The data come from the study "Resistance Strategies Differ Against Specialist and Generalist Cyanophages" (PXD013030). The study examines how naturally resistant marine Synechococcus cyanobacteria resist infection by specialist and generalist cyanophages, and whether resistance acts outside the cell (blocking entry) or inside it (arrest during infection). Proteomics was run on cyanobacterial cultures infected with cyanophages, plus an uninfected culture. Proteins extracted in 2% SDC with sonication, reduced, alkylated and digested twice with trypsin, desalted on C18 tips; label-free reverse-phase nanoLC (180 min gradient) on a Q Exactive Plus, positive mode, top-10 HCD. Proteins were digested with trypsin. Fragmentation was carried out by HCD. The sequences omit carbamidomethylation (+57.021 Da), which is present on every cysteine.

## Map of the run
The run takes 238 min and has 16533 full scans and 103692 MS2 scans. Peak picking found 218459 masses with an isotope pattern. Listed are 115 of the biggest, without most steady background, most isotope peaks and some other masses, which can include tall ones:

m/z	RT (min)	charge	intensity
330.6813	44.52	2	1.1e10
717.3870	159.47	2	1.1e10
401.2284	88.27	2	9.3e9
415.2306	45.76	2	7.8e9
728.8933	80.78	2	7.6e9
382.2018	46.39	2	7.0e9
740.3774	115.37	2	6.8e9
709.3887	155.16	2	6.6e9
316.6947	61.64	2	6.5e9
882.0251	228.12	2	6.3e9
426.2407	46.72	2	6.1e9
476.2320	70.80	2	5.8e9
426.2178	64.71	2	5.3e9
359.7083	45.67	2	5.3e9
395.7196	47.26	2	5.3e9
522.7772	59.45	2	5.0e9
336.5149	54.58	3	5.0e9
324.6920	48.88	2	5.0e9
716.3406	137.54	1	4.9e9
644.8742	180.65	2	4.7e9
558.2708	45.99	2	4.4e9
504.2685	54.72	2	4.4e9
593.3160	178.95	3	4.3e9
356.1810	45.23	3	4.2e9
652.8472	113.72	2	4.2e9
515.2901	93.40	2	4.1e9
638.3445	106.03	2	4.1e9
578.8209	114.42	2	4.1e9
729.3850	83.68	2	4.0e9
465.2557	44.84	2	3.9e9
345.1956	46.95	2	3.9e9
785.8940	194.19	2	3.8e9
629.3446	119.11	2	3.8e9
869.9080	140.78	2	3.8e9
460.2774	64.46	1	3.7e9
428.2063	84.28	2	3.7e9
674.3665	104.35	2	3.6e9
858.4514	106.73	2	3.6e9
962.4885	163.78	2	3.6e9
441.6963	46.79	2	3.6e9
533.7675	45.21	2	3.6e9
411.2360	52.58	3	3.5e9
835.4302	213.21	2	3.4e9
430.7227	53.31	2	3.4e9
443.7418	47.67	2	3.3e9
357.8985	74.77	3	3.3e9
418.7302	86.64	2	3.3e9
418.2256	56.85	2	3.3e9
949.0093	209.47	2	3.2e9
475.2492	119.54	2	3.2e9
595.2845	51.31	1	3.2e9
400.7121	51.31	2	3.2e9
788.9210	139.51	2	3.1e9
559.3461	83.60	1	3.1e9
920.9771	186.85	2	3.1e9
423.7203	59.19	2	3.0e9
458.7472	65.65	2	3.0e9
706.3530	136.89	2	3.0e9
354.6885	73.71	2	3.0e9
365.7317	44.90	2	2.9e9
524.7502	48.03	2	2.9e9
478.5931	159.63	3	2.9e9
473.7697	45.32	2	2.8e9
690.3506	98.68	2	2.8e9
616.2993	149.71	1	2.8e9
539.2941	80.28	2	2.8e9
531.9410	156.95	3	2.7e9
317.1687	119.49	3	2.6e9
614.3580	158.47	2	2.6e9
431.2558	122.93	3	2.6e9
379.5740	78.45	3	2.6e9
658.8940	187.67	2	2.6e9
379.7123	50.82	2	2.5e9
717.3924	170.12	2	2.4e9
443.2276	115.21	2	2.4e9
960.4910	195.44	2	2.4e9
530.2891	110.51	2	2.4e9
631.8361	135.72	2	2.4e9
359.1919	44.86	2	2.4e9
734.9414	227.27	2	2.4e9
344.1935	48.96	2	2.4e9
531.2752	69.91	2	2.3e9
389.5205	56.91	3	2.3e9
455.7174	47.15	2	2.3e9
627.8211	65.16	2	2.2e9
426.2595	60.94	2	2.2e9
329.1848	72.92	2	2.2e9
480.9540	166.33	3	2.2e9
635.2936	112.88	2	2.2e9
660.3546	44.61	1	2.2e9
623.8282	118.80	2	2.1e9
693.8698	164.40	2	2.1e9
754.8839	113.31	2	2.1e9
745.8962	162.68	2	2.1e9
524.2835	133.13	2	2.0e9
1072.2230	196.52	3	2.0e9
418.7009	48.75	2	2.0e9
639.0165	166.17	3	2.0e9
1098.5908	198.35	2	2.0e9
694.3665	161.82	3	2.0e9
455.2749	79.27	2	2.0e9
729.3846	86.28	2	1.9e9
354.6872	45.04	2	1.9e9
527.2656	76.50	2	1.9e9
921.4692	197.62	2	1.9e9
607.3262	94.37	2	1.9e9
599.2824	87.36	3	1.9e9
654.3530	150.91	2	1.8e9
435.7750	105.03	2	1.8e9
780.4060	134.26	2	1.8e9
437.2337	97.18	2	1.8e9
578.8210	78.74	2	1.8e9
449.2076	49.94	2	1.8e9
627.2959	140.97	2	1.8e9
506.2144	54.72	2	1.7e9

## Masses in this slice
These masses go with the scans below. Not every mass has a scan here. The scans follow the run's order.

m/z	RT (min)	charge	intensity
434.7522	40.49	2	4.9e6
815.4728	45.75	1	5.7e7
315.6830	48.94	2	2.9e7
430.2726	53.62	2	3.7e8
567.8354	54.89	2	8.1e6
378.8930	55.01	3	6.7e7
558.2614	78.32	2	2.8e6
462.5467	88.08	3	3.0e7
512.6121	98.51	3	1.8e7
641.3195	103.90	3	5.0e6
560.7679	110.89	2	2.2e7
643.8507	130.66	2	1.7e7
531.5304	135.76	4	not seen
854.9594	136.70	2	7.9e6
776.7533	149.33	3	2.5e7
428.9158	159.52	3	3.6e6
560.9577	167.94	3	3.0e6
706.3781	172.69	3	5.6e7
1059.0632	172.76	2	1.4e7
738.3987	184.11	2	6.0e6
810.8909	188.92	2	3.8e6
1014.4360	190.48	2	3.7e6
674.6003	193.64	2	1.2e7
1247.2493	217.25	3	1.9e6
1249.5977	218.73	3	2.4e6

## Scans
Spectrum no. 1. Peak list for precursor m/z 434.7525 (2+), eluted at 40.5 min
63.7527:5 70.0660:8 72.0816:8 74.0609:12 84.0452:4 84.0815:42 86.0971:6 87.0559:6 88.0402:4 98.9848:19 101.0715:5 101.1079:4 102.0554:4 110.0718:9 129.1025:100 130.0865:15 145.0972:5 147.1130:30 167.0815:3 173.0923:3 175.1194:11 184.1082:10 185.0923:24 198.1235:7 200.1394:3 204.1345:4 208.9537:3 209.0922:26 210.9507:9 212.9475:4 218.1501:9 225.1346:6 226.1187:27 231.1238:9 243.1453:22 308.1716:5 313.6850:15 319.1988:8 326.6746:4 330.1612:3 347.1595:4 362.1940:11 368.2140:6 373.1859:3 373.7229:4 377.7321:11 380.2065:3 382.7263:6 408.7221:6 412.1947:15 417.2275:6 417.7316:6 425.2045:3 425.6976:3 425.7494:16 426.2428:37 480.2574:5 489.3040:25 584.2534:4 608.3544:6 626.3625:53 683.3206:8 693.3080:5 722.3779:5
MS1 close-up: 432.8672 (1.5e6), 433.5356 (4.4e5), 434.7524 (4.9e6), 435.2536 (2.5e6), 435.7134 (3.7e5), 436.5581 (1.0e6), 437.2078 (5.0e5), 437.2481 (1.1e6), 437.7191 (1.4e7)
Plausible peptides:
* NKHGITAK	0.99
Matched peaks:
imm T	74.06
imm K-NH3	84.08
imm L/I	86.10
a1	87.06
imm K	101.11
imm H	110.07
y1-H2O	129.10
y1-NH3	130.09
internal TA-CO	145.10
y1	147.11
internal TA	173.09
y2-H2O	200.14
y2	218.15
b2-H2O	225.13
b2-NH3	226.12
b2	243.15
internal HGI	308.17
y6++	313.69
y3	319.20
b3-H2O	362.19
y7++	377.73
b3	380.21
precursor-H2O++	425.75
precursor-NH3++	426.24
y5	489.30
y6-H2O	608.35
y6	626.36

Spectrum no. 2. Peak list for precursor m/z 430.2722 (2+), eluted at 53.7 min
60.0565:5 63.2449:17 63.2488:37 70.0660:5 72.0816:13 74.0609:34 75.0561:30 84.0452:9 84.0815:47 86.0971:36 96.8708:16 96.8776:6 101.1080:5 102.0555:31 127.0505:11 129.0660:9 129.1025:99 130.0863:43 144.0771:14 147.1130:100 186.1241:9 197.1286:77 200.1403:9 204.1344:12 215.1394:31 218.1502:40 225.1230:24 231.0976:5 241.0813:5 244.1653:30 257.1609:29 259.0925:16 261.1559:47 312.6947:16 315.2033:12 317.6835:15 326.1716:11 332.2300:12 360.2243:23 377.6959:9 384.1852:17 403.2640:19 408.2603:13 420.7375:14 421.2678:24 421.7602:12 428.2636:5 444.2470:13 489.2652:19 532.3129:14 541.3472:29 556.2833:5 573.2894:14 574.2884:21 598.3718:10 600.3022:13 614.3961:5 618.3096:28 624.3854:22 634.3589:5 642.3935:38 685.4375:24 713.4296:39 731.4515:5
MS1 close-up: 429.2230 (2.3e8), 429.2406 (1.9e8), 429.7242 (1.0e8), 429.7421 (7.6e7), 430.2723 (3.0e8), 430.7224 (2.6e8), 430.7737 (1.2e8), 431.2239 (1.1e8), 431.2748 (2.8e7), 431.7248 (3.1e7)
Plausible peptides:
* RLTGLTAK	0.70
* RITGLTAK	0.05
Matched peaks (top candidate):
imm T	74.06
imm K-NH3	84.08
imm L/I	86.10
imm K	101.11
y1-H2O	129.10
y1-NH3	130.09
y1	147.11
y2-H2O	200.14
y2	218.15
b6-H2O++	312.69
precursor-H2O++	421.27
precursor-NH3++	421.76
b4	428.26
b5	541.35
a6	614.40
b6-H2O	624.39
b6	642.39
a7	685.44
b7	713.43
Apparently also in the isolation window: EIEEVGGK/2 at m/z 430.72, with y2 204.13, y3 261.16, y4 360.22, y5 489.27, y6 618.31

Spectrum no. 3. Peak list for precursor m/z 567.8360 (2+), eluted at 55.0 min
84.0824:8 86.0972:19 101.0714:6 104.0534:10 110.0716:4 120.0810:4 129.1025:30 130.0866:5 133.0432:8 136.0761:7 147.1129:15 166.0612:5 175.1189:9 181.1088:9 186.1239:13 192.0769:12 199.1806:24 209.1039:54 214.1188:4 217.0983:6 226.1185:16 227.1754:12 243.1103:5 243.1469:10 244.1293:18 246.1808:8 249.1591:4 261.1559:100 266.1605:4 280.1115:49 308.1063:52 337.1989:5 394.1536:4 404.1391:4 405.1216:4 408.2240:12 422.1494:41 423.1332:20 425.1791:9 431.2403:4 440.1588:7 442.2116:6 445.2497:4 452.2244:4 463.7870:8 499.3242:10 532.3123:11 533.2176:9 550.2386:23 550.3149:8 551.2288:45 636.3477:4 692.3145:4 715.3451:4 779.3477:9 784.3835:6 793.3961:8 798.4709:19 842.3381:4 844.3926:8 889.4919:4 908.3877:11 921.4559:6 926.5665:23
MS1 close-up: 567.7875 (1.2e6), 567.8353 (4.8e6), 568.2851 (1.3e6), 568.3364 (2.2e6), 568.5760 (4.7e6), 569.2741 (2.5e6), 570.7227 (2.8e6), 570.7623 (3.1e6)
Plausible peptides:
* AHKGELPGVVK	0.99
Matched peaks:
imm L/I	86.10
imm H	110.07
y1-H2O	129.10
y1-NH3	130.09
y1	147.11
a2	181.11
b2	209.10
y2	246.18
b3	337.20
b9++	445.25
internal HKGE	452.22
y9++	463.79
y5	499.32
y10++	532.31
b6	636.35
y8	798.47
b9	889.49
y9	926.57

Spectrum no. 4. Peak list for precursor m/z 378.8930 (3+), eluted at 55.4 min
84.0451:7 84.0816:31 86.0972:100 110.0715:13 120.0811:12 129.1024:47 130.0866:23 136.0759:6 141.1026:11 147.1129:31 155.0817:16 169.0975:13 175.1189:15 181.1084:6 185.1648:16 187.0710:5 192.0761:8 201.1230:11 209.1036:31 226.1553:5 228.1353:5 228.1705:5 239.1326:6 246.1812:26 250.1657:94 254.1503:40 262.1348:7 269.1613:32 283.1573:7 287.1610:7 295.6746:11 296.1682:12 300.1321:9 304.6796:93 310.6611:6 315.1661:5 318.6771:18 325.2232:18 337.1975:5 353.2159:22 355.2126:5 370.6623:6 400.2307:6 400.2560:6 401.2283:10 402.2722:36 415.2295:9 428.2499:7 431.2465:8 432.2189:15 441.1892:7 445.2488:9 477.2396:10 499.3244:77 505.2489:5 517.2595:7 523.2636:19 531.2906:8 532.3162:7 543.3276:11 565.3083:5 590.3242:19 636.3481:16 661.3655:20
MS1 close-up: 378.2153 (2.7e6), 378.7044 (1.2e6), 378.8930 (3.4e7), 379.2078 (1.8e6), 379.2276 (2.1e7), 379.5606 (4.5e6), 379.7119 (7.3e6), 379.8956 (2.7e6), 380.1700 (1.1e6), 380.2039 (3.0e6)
Same neutral mass as scan 3, at another charge and at about the same time. Recurring here: that scan's b2, b3, b6, b9++, y1, y2, y5 and y10++.
Plausible peptides:
* AHKGELPGVVK	0.99
Matched peaks:
imm E-H2O	84.05
imm K-NH3	84.08
imm L/I	86.10
imm H	110.07
y1-H2O	129.10
y1-NH3	130.09
y1	147.11
internal PG	155.08
a2	181.11
internal GE	187.07
b2	209.10
y2-H2O	228.17
y2	246.18
y5++	250.17
internal PGV	254.15
b5++	262.13
internal KGE	315.17
b6++	318.68
b3	337.20
internal PGVV	353.22
y10+++	355.21
y4	402.27
internal KGEL	428.25
b9++	445.25
y5	499.32
b5-H2O	505.25
b5	523.26
y10++	532.32
b6	636.35

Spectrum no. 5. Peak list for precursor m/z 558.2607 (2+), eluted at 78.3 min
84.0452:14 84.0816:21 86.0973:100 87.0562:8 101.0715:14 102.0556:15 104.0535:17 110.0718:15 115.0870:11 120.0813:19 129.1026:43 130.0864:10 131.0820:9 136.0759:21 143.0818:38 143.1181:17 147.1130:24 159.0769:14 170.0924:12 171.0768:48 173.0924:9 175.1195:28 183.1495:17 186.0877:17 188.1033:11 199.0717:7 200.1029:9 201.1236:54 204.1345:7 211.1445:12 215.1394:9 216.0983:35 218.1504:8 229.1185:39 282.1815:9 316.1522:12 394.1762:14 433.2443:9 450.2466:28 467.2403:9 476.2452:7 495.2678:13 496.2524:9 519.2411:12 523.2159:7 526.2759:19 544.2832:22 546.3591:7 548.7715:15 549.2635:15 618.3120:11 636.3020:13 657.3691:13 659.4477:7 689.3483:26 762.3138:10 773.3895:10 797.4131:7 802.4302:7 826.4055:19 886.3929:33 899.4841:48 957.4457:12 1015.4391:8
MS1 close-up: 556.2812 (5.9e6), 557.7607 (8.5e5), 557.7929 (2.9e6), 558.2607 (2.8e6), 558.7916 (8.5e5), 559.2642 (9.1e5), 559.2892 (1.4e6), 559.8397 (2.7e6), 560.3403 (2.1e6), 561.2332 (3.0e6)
Plausible peptides:
* VESYLESCK picked at isotope +1	0.99
Matched peaks:
imm E-H2O	84.05
imm K-NH3	84.08
imm L/I	86.10
imm E	102.06
y1-H2O	129.10
y1-NH3	130.09
imm Y	136.08
y1	147.11
a2	201.12
b2	229.12
b3	316.15
y3	394.18
y4	523.22
y5	636.30
y7	886.39
y8	1015.44

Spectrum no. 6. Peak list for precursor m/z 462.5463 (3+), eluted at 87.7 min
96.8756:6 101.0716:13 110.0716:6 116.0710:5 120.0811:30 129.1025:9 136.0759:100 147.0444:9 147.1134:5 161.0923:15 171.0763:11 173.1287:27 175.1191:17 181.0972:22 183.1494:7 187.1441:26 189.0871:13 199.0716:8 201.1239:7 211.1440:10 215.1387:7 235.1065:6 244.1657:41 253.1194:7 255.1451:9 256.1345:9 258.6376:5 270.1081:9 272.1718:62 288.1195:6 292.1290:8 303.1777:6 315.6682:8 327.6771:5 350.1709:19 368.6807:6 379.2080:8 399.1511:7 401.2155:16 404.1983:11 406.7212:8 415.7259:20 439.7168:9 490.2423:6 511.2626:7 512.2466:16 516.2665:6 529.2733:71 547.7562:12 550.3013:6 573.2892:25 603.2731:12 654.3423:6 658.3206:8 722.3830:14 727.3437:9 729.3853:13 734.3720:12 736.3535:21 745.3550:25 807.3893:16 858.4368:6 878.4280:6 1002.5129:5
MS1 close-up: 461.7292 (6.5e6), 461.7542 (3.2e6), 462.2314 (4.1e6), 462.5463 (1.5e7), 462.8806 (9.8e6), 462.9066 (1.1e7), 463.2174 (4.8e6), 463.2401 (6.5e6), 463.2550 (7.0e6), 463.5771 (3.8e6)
Plausible peptides:
* YQDTAAYGHFGR	0.99
Matched peaks:
imm Q	101.07
imm H	110.07
imm F	120.08
imm Y	136.08
y1	175.12
y4++	258.64
internal DTA-H2O	270.11
internal DTA	288.12
b2	292.13
y6++	368.68
y3	379.21
y7++	404.20
y8++	439.72
y9++	490.24
y4	516.27
y10++	547.76
y5	573.29
y11-NH3++	603.27
y6	736.35
y7	807.39
y8	878.43

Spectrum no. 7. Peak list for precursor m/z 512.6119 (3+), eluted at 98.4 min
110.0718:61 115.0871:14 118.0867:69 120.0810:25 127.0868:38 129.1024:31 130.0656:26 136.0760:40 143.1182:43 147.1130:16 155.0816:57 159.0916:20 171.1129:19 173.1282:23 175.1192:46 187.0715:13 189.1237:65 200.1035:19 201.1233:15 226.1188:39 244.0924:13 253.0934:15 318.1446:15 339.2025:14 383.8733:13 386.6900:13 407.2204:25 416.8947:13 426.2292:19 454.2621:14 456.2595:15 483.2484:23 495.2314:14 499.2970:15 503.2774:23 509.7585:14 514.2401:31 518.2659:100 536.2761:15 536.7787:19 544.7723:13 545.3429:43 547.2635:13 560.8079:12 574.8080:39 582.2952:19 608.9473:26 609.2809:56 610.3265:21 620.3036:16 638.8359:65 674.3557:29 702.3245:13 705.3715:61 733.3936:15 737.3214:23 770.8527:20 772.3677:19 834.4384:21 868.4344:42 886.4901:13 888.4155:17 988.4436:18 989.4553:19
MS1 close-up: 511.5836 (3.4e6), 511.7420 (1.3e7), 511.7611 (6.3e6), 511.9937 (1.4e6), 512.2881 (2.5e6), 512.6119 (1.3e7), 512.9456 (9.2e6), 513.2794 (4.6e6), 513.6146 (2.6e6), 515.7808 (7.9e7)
Plausible peptides:
* HKGLAESSPQLAGAAV	0.90
Matched peaks:
imm H	110.07
y1	118.09
y2-H2O	171.11
y2	189.12
internal AGA	200.10
internal PQL	339.20
b10++	518.27
b11++	574.81
b12++	610.33
b13++	638.84
b14++	674.36
b7-H2O	705.37

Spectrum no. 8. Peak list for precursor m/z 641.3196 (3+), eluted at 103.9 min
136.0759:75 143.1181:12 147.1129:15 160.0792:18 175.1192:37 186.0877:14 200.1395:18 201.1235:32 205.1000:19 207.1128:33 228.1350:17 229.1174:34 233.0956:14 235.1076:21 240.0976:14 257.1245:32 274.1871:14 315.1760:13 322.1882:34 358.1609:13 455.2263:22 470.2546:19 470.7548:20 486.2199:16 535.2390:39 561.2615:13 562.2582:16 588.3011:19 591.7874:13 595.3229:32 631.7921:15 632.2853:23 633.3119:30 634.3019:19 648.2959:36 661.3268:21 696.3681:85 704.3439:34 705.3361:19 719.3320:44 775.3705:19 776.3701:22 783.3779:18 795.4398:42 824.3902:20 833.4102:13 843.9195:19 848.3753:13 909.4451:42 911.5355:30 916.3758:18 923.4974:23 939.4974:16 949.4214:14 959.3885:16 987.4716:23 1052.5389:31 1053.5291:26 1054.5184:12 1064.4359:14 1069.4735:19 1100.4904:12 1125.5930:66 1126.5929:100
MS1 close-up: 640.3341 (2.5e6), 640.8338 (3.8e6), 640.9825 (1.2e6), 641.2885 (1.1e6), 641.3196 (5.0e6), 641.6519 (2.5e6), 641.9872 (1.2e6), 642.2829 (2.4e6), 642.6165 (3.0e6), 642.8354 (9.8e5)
Plausible peptides:
* AGQVLM(ox)KLDTEASEEQR picked at isotope +1	0.99
Matched peaks:
y1	175.12
b3-NH3	240.10
b3	257.12
y4	561.26
y5	648.30
y6	719.33
y13++	783.38
y7	848.38
y8	949.42

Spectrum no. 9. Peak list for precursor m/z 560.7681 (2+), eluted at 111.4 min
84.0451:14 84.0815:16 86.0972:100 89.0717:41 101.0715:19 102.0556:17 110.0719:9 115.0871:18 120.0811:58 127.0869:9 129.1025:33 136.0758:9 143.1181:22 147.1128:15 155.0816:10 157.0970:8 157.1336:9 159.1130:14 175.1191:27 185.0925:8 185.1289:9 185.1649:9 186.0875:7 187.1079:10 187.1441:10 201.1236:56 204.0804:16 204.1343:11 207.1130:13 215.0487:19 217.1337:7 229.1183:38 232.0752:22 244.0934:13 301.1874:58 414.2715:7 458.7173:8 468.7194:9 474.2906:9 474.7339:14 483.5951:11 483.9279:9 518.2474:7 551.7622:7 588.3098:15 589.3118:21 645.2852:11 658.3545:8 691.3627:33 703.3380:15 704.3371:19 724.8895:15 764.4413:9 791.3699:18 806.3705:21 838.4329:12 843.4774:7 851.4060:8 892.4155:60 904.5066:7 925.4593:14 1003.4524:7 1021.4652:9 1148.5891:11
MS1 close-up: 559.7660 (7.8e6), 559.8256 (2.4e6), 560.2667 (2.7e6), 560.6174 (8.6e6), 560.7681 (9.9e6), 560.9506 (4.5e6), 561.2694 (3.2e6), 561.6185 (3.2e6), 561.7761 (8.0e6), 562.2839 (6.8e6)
Plausible peptides:
* VETSDDWIR	0.99
Matched peaks:
imm E-H2O	84.05
imm L/I	86.10
imm E	102.06
y1	175.12
a2	201.12
b2	229.12
precursor-H2O++	551.76
y4	589.31
y5	704.34
y6	791.37
y7	892.42
y8-H2O	1003.45
y8	1021.47

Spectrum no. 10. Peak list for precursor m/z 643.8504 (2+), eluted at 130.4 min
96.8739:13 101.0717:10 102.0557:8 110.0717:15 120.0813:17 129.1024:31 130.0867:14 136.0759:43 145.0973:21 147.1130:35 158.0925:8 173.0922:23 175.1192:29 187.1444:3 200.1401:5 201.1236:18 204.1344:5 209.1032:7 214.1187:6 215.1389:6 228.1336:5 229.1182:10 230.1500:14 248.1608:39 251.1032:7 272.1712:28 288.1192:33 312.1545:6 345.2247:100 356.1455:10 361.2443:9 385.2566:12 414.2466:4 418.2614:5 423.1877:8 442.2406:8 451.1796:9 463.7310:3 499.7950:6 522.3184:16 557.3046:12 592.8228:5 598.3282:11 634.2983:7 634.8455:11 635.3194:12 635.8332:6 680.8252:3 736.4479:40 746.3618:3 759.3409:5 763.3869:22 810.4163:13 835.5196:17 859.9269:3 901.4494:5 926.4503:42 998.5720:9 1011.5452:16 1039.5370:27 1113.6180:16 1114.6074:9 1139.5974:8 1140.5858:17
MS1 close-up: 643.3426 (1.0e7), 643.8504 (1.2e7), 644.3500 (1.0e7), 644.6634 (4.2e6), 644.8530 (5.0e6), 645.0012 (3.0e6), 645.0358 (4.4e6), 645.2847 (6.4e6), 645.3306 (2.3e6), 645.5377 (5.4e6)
Plausible peptides:
* TADYVTLHIPR picked at isotope +1	0.90
Matched peaks:
imm H	110.07
imm Y	136.08
a2	145.10
y1-NH3	158.09
b2	173.09
y1	175.12
y2	272.17
b3	288.12
y3	385.26
y7++	418.26
a4	423.19
b4	451.18
y8++	499.80
y4	522.32
y9++	557.30
y10++	592.82
precursor-NH3++	634.85
y6	736.45
b7-H2O	746.36
y7	835.52
b8	901.45
y8	998.57
y9	1113.62

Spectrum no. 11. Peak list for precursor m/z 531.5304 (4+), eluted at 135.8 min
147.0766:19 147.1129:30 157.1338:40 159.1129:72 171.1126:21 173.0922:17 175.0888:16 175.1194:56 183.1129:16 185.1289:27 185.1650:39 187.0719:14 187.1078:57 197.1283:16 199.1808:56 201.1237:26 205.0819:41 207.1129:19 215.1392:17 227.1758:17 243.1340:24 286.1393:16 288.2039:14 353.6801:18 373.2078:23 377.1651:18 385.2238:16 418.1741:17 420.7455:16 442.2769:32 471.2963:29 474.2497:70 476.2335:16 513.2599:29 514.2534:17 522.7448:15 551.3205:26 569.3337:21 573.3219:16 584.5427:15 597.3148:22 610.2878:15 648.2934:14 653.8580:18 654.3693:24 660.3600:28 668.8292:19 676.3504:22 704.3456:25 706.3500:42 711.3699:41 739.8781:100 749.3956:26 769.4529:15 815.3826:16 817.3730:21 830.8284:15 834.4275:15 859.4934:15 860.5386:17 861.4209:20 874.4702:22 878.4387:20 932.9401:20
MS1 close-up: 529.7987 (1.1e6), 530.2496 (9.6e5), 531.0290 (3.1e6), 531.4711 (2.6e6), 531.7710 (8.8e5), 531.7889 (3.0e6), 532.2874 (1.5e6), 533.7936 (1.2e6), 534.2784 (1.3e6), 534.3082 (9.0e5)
Plausible peptides: none found

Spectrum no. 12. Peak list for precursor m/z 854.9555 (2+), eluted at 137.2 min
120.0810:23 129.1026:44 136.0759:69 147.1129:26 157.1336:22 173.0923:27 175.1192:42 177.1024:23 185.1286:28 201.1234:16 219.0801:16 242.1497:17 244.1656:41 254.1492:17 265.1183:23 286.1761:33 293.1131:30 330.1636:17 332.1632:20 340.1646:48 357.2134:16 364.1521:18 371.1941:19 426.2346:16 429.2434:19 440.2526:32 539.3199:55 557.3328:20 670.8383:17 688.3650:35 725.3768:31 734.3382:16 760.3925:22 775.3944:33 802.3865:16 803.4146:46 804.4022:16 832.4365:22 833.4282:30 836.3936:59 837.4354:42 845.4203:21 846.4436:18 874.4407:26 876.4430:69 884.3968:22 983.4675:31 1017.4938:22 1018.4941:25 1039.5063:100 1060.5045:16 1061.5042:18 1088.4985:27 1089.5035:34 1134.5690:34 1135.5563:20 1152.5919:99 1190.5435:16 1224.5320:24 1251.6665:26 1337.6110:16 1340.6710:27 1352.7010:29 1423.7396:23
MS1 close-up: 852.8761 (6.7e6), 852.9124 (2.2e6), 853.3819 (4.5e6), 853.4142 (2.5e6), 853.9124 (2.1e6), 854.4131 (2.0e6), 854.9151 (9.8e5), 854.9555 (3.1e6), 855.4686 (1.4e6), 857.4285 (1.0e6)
Plausible peptides:
* TAIATVLYTSGTTGQPK	0.90
Matched peaks:
y1-H2O	129.10
imm Y	136.08
y1	147.11
internal AI-CO	157.13
b2	173.09
internal AI	185.13
internal TV	201.12
y2	244.17
internal YT	265.12
b3	286.18
b4	357.21
y4	429.24
b5-H2O	440.25
b6-H2O	539.32
b6	557.33
y7	688.37
y8	775.39
precursor-NH3++	846.44
y9	876.44
y10	1039.51
y11-NH3	1135.56
y11	1152.59
y12	1251.67
y13	1352.70
y14	1423.74

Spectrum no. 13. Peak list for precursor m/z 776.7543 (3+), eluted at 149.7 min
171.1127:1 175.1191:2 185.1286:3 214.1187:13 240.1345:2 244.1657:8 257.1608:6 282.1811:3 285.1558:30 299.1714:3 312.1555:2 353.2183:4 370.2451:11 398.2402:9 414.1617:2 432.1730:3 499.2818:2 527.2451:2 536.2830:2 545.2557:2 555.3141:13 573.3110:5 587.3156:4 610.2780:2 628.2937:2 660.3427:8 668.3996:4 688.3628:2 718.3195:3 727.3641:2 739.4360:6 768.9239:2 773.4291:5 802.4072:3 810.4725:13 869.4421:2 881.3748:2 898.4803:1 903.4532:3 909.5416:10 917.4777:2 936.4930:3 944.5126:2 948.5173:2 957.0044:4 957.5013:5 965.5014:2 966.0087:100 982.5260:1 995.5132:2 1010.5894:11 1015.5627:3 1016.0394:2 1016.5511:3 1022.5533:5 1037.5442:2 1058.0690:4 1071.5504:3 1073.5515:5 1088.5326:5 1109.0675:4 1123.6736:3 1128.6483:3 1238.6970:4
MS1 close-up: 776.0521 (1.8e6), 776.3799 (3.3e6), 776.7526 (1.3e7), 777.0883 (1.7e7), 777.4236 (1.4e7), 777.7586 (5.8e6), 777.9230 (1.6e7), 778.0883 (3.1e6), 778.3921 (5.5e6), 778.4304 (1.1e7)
Plausible peptides:
* GGVAIPGVRPGSATATYLSGVQNR	0.90
Matched peaks:
internal VA	171.11
y1	175.12
internal AI	185.13
b3	214.12
a4	257.16
internal AIP	282.18
b4	285.16
a5	370.25
b5	398.24
y5	573.31
y6	660.34
y7	773.43
y18++	917.48
y8	936.49
y19-H2O++	957.00
y19-NH3++	957.50
y19++	966.01
y20++	1022.55
y9	1037.54
y21++	1058.07

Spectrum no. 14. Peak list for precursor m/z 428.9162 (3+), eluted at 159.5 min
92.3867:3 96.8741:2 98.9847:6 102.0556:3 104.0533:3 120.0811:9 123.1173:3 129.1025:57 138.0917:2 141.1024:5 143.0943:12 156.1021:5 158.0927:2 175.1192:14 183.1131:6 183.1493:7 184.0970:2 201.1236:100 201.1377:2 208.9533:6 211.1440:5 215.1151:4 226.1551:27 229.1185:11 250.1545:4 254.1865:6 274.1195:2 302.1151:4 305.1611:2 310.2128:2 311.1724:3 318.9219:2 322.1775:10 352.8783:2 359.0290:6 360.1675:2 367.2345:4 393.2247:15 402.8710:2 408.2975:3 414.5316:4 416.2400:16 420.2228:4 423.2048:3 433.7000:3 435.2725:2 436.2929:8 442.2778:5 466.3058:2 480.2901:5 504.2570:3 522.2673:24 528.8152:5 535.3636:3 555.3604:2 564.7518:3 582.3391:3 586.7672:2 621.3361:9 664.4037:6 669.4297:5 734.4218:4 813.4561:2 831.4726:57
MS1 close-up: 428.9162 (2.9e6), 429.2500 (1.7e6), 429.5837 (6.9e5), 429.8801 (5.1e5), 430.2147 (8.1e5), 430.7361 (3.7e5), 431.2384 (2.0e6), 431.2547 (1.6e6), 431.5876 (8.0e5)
Plausible peptides:
* DLPKPLVEAFR	0.99
Matched peaks:
imm E	102.06
imm F	120.08
y1-NH3	158.09
y1	175.12
internal LP-CO	183.15
a2	201.12
internal LP	211.14
internal PK	226.16
b2	229.12
y2-NH3	305.16
internal PLV	310.21
y5++	311.17
y9+++	352.88
y3	393.22
y7++	416.24
internal LPKP	436.29
y8++	480.29
y4-H2O	504.26
y4	522.27
y9++	528.82
internal PKPLV	535.36
y5	621.34
b6	664.40
y6	734.42
y7-H2O	813.46
y7	831.47

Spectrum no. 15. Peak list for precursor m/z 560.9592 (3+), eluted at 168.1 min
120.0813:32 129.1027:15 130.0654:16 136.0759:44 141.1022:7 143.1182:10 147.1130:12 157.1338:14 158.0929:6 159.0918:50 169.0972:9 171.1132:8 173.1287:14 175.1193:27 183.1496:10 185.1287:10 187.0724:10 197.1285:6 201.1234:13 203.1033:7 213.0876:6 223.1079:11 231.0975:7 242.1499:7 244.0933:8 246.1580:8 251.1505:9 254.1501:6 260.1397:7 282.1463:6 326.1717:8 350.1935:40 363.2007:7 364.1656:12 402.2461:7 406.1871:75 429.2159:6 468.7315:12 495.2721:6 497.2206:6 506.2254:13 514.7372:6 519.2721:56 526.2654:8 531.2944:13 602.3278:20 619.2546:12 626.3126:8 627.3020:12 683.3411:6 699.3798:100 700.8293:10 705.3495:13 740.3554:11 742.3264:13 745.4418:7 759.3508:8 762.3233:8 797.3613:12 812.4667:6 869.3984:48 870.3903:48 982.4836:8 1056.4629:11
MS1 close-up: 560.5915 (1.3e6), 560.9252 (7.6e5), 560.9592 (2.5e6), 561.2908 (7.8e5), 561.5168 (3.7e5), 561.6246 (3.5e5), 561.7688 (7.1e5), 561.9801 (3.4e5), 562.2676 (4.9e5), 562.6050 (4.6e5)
Plausible peptides:
* HLPFMGGELPAELNR	0.99
Matched peaks:
imm F	120.08
y1-NH3	158.09
y1	175.12
internal GGE	244.09
b2	251.15
y6++	350.19
y3	402.25
b4	495.27
y10-H2O++	519.27
y4	531.29
y5	602.33
internal PFMGGE	619.25
b5	626.31
b6	683.34
y6	699.38
b7	740.36
y7	812.47
b8	869.40
b9	982.48

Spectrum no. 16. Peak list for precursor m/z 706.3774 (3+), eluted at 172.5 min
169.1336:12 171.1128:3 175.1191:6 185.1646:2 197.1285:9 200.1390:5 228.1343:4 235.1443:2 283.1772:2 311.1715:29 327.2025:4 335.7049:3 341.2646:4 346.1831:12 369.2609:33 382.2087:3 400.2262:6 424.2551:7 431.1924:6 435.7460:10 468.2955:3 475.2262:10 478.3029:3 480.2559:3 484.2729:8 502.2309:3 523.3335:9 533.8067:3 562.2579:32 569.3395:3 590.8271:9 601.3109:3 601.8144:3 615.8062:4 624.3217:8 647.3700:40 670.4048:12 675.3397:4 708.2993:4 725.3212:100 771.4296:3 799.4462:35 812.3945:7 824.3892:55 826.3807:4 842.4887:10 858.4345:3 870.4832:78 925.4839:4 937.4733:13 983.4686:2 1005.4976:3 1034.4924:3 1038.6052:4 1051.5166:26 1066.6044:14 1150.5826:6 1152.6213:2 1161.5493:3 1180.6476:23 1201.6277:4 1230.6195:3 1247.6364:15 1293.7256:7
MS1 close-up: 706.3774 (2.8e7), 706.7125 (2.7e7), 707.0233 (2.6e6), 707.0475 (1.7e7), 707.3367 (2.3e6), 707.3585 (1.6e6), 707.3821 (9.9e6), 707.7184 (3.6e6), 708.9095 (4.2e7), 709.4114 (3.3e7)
Plausible peptides:
* RLVPGFEAPVNLVYSEGNR	0.99
Matched peaks:
internal VP-CO	169.13
y1	175.12
internal VP	197.13
internal NL-CO	200.14
internal NL	228.13
internal PVN	311.17
internal VNL	327.20
b6++	335.70
a3	341.26
y3	346.18
b3	369.26
internal APVN	382.21
b7++	400.23
internal PVNL	424.26
internal PGFE	431.19
b8++	435.75
y4	475.23
b9++	484.27
internal PGFEA	502.23
b5	523.33
b10++	533.81
y5	562.26
b11++	590.83
y11-NH3++	615.81
y11++	624.32
b12++	647.37
b6	670.40
y6-NH3	708.30
y6	725.32
b7	799.45
y7	824.39
a8	842.49
b8	870.48
y8	937.47
y9-NH3	1034.49
a10	1038.61
y9	1051.52
b10	1066.60
y10	1150.58
b11	1180.65
y11-NH3	1230.62
y11	1247.64
b12	1293.73

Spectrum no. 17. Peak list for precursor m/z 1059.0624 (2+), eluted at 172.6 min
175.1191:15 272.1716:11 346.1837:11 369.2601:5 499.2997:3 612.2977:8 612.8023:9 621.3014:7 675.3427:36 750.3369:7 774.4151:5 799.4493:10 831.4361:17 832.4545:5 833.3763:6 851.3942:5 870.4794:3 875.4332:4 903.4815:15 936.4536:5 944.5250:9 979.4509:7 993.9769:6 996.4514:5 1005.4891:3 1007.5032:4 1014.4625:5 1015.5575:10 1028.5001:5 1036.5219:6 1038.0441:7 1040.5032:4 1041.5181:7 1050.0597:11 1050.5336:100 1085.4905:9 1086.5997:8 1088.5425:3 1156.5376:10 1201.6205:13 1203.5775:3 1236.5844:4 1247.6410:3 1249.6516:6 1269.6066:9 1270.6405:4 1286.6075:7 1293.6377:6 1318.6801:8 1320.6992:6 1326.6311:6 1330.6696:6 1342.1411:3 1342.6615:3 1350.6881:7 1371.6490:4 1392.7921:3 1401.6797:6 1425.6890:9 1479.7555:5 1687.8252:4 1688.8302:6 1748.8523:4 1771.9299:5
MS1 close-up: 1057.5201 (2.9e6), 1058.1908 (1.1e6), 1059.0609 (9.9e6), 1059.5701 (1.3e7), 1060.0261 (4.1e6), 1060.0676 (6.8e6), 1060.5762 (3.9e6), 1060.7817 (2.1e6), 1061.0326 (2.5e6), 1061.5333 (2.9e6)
Same neutral mass as scan 16, at another charge and at about the same time. Recurring here: scan 16's b3, b7, b8, y1, y3 and y11.
Plausible peptides:
* RLVPGFEAPVNLVYSEGNR	0.90
Matched peaks:
y1	175.12
y3	346.18
b3	369.26
b7	799.45
b8	870.48
precursor-H2O++	1050.06
precursor-NH3++	1050.53
y11	1247.64
y12	1318.68
b13	1392.79
y16	1748.85
b16	1771.93

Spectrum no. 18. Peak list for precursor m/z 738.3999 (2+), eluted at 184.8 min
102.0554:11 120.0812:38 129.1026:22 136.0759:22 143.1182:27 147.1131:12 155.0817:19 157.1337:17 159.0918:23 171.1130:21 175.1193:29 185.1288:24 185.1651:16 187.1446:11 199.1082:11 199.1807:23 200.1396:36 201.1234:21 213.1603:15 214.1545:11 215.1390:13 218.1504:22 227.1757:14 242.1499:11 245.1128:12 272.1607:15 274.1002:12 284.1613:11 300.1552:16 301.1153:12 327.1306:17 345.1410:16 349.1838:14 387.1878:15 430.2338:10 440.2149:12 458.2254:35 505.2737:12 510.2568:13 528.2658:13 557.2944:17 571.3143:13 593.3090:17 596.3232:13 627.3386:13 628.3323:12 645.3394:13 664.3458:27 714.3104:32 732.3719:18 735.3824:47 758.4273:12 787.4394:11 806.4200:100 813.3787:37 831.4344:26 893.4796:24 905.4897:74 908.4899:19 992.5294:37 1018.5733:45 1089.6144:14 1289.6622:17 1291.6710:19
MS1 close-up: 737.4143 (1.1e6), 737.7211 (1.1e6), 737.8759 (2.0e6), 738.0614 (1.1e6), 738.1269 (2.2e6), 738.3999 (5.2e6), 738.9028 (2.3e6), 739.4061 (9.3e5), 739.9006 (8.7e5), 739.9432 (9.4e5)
Plausible peptides:
* IADSALVAAAMLSSR	0.99
Matched peaks:
a2	157.13
y1	175.12
b2	185.13
internal VAA	242.15
a3	272.16
b3	300.16
internal ADSA	345.14
y3	349.18
b4	387.19
a5	430.23
b5-H2O	440.21
b5	458.23
b6	571.31
y5	593.31
y6	664.35
y7	735.38
y8	806.42
y9	905.49
y10	1018.57
y11	1089.61
y13	1291.67

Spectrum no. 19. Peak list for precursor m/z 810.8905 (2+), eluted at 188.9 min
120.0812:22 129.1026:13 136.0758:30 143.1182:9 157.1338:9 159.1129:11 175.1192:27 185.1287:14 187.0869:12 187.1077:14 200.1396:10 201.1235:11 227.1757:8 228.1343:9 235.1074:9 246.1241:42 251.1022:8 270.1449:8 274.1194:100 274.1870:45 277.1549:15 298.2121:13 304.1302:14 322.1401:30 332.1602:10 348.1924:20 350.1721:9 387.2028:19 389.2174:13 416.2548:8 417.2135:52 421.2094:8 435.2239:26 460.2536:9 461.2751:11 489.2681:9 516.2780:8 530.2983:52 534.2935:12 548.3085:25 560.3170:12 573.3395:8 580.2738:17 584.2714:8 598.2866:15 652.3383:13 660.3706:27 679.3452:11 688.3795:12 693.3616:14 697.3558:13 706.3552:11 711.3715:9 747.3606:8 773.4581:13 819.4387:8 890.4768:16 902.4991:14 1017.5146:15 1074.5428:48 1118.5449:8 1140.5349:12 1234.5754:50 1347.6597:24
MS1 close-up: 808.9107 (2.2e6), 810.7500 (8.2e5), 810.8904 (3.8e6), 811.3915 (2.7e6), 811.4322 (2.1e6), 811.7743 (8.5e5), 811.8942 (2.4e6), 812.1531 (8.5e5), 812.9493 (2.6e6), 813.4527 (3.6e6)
Plausible peptides:
* SWLCGDELSLADVR	0.99
Matched peaks:
y1	175.12
a2	246.12
b2	274.12
y2	274.19
b3	387.20
y3	389.22
y4	460.25
y5	573.34
y6	660.37
y7	773.46
y8	902.50
y9	1017.51
y10	1074.54
y11	1234.58
y12	1347.66

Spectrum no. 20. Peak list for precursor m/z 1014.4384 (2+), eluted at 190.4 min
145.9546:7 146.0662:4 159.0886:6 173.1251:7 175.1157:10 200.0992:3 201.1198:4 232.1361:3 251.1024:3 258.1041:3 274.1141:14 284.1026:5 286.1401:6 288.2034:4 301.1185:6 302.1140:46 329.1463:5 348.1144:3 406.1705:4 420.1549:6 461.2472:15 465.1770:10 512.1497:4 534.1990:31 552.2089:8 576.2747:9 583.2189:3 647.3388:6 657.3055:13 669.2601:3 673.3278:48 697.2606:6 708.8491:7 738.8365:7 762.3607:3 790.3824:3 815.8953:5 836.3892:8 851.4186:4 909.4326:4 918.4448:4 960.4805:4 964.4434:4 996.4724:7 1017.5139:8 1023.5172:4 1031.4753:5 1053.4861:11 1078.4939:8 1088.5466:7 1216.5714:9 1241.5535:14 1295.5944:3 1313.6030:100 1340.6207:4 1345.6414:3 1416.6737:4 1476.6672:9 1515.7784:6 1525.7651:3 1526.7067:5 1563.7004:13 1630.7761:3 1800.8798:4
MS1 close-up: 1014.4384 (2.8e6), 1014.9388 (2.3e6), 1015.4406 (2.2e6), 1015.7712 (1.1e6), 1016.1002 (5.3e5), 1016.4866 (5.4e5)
Plausible peptides:
* DWYSYPYGSFDEETIR	0.99
Matched peaks:
internal YS	251.10
b2-H2O	284.10
y2	288.20
b2	302.11
b3	465.18
b4-H2O	534.20
b4	552.21
y5	647.34
y11++	657.31
b5-H2O	697.26
y12++	738.84
y6	762.36
y7	909.43
y8	996.47
y9	1053.49
y11-H2O	1295.59
y11	1313.60
y12	1476.67
y13	1563.70

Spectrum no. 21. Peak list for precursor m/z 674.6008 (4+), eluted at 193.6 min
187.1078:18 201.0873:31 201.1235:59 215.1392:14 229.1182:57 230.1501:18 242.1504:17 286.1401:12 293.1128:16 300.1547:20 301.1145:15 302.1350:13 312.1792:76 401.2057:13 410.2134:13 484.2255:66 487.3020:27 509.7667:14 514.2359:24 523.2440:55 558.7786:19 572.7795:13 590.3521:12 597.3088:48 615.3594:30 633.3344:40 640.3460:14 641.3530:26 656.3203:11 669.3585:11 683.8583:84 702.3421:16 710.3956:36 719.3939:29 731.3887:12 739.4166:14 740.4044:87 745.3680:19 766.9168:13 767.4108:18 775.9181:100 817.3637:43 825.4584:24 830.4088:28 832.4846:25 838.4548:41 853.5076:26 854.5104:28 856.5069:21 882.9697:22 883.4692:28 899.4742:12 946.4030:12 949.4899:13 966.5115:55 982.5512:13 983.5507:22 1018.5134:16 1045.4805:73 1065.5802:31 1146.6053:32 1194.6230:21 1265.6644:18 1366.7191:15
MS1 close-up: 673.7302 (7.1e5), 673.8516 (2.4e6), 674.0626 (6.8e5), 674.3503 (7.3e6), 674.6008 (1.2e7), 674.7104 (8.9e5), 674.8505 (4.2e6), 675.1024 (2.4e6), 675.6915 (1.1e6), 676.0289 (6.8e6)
Plausible peptides:
* VETKN(deam)TAGQDVALTAEVQQLLGDHR picked at isotope +1	0.85
Matched peaks:
internal AE	201.09
a2	201.12
internal LT	215.14
b2	229.12
internal TK	230.15
internal QL	242.15
internal DVA	286.14
internal AEV	300.15
internal GQD	301.11
internal TAE	302.14
y2	312.18
internal TAEV	401.21
y4	484.23
b10-H2O++	514.24
b10++	523.24
b11++	572.78
y5	597.31
y11++	633.33
b6-H2O	656.32
y12++	683.86
y6	710.40
y13-H2O++	731.39
y13++	740.40
b7	745.37
y14-H2O++	766.92
y14-NH3++	767.41
y14++	775.92
y15++	825.46
y7	838.45
y16++	882.97
y16++ isotope	883.47
y8-NH3	949.49
y8	966.51
b10	1045.48
y9	1065.58
y10	1194.62
y11	1265.66
y12	1366.72

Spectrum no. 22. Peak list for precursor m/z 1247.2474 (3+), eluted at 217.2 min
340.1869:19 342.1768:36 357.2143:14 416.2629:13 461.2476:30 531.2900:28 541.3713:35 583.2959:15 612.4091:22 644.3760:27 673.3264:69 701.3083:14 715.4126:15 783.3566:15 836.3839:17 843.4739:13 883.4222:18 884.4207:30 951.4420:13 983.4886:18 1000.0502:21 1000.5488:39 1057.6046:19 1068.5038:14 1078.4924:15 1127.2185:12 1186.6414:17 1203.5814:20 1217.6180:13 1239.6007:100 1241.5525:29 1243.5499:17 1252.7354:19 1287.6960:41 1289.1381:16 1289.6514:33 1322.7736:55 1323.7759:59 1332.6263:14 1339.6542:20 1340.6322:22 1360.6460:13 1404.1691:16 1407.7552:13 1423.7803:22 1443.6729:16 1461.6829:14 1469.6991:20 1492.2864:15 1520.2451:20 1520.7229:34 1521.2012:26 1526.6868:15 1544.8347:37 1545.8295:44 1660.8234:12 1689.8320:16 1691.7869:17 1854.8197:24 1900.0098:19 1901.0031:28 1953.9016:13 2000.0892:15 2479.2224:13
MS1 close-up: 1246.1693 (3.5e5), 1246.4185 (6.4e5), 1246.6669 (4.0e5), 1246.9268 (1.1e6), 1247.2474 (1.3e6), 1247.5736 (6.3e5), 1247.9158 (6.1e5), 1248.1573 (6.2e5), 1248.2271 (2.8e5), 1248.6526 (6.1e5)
Plausible peptides:
* ECAPELTMETVPSLNLVYTEEEGYVTAEHAEAR picked at isotope +1	0.90
Matched peaks:
internal PEL	340.19
y5	583.30
y8	884.42
y9	983.49
y11	1203.58
y22++	1239.60
b11-H2O	1243.55
y23++	1289.14
y12	1332.63
y24++	1339.65
y25++	1404.17
y13-H2O	1443.67
y13	1461.68
y26++	1469.70
y27++	1520.25
y30++	1689.83
y15	1691.79
y16	1854.82
y17	1953.90

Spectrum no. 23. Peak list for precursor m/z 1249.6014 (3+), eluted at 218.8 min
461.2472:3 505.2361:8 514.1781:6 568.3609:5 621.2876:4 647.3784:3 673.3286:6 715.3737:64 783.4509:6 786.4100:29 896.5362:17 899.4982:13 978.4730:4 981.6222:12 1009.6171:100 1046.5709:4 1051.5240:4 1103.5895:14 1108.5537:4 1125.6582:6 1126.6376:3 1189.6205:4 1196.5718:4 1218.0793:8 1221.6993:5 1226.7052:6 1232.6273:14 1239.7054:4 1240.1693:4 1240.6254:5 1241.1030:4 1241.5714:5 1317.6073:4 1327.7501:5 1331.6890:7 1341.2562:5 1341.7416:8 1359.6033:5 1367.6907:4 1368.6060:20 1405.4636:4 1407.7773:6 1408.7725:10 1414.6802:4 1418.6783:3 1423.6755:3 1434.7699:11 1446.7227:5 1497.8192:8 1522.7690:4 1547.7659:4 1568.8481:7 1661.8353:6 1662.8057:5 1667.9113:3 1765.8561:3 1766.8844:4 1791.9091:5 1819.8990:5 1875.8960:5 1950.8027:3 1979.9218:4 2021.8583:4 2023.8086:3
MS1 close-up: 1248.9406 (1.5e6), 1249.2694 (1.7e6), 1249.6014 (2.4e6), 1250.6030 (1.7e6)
Plausible peptides:
* RLQAVNTLIPDGEN(deam)GWCGTNTDVEGFLAPLGGSER picked at isotope +2	0.90
Matched peaks:
y5	505.24
internal PDGEN(deam)	514.18
b5	568.36
y7	715.37
b7	783.45
y8	786.41
b8	896.54
y9	899.50
a9	981.62
b9	1009.62
y10	1046.57
y11	1103.59
b11	1221.70
y12	1232.63
y13	1331.69
y26-H2O++	1359.60
y26++	1368.61
b13	1407.78
b13 isotope	1408.77
b26++	1423.68
y14	1446.72
b14	1522.77
y15	1547.77
y16	1661.84
b16	1765.86
y18	1819.90
y19	1979.92

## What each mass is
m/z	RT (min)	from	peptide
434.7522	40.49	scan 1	NKHGITAK
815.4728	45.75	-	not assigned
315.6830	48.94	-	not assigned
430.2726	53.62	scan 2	RLTGLTAK (uncertain)
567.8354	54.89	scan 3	AHKGELPGVVK
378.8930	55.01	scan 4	AHKGELPGVVK
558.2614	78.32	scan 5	VESYLESCK picked at isotope +1
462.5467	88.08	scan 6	YQDTAAYGHFGR
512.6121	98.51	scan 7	HKGLAESSPQLAGAAV
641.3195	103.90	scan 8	AGQVLM(ox)KLDTEASEEQR picked at isotope +1
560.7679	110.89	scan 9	VETSDDWIR
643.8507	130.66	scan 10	TADYVTLHIPR picked at isotope +1
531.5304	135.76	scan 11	not assigned
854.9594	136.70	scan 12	TAIATVLYTSGTTGQPK
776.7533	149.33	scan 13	GGVAIPGVRPGSATATYLSGVQNR
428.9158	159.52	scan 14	DLPKPLVEAFR
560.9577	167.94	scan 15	HLPFMGGELPAELNR
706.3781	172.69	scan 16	RLVPGFEAPVNLVYSEGNR
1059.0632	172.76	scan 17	RLVPGFEAPVNLVYSEGNR
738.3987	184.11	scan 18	IADSALVAAAMLSSR
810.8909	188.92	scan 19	SWLCGDELSLADVR
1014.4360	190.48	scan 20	DWYSYPYGSFDEETIR
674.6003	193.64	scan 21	VETKN(deam)TAGQDVALTAEVQQLLGDHR picked at isotope +1
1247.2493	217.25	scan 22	ECAPELTMETVPSLNLVYTEEEGYVTAEHAEAR picked at isotope +1
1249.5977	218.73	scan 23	RLQAVNTLIPDGEN(deam)GWCGTNTDVEGFLAPLGGSER picked at isotope +2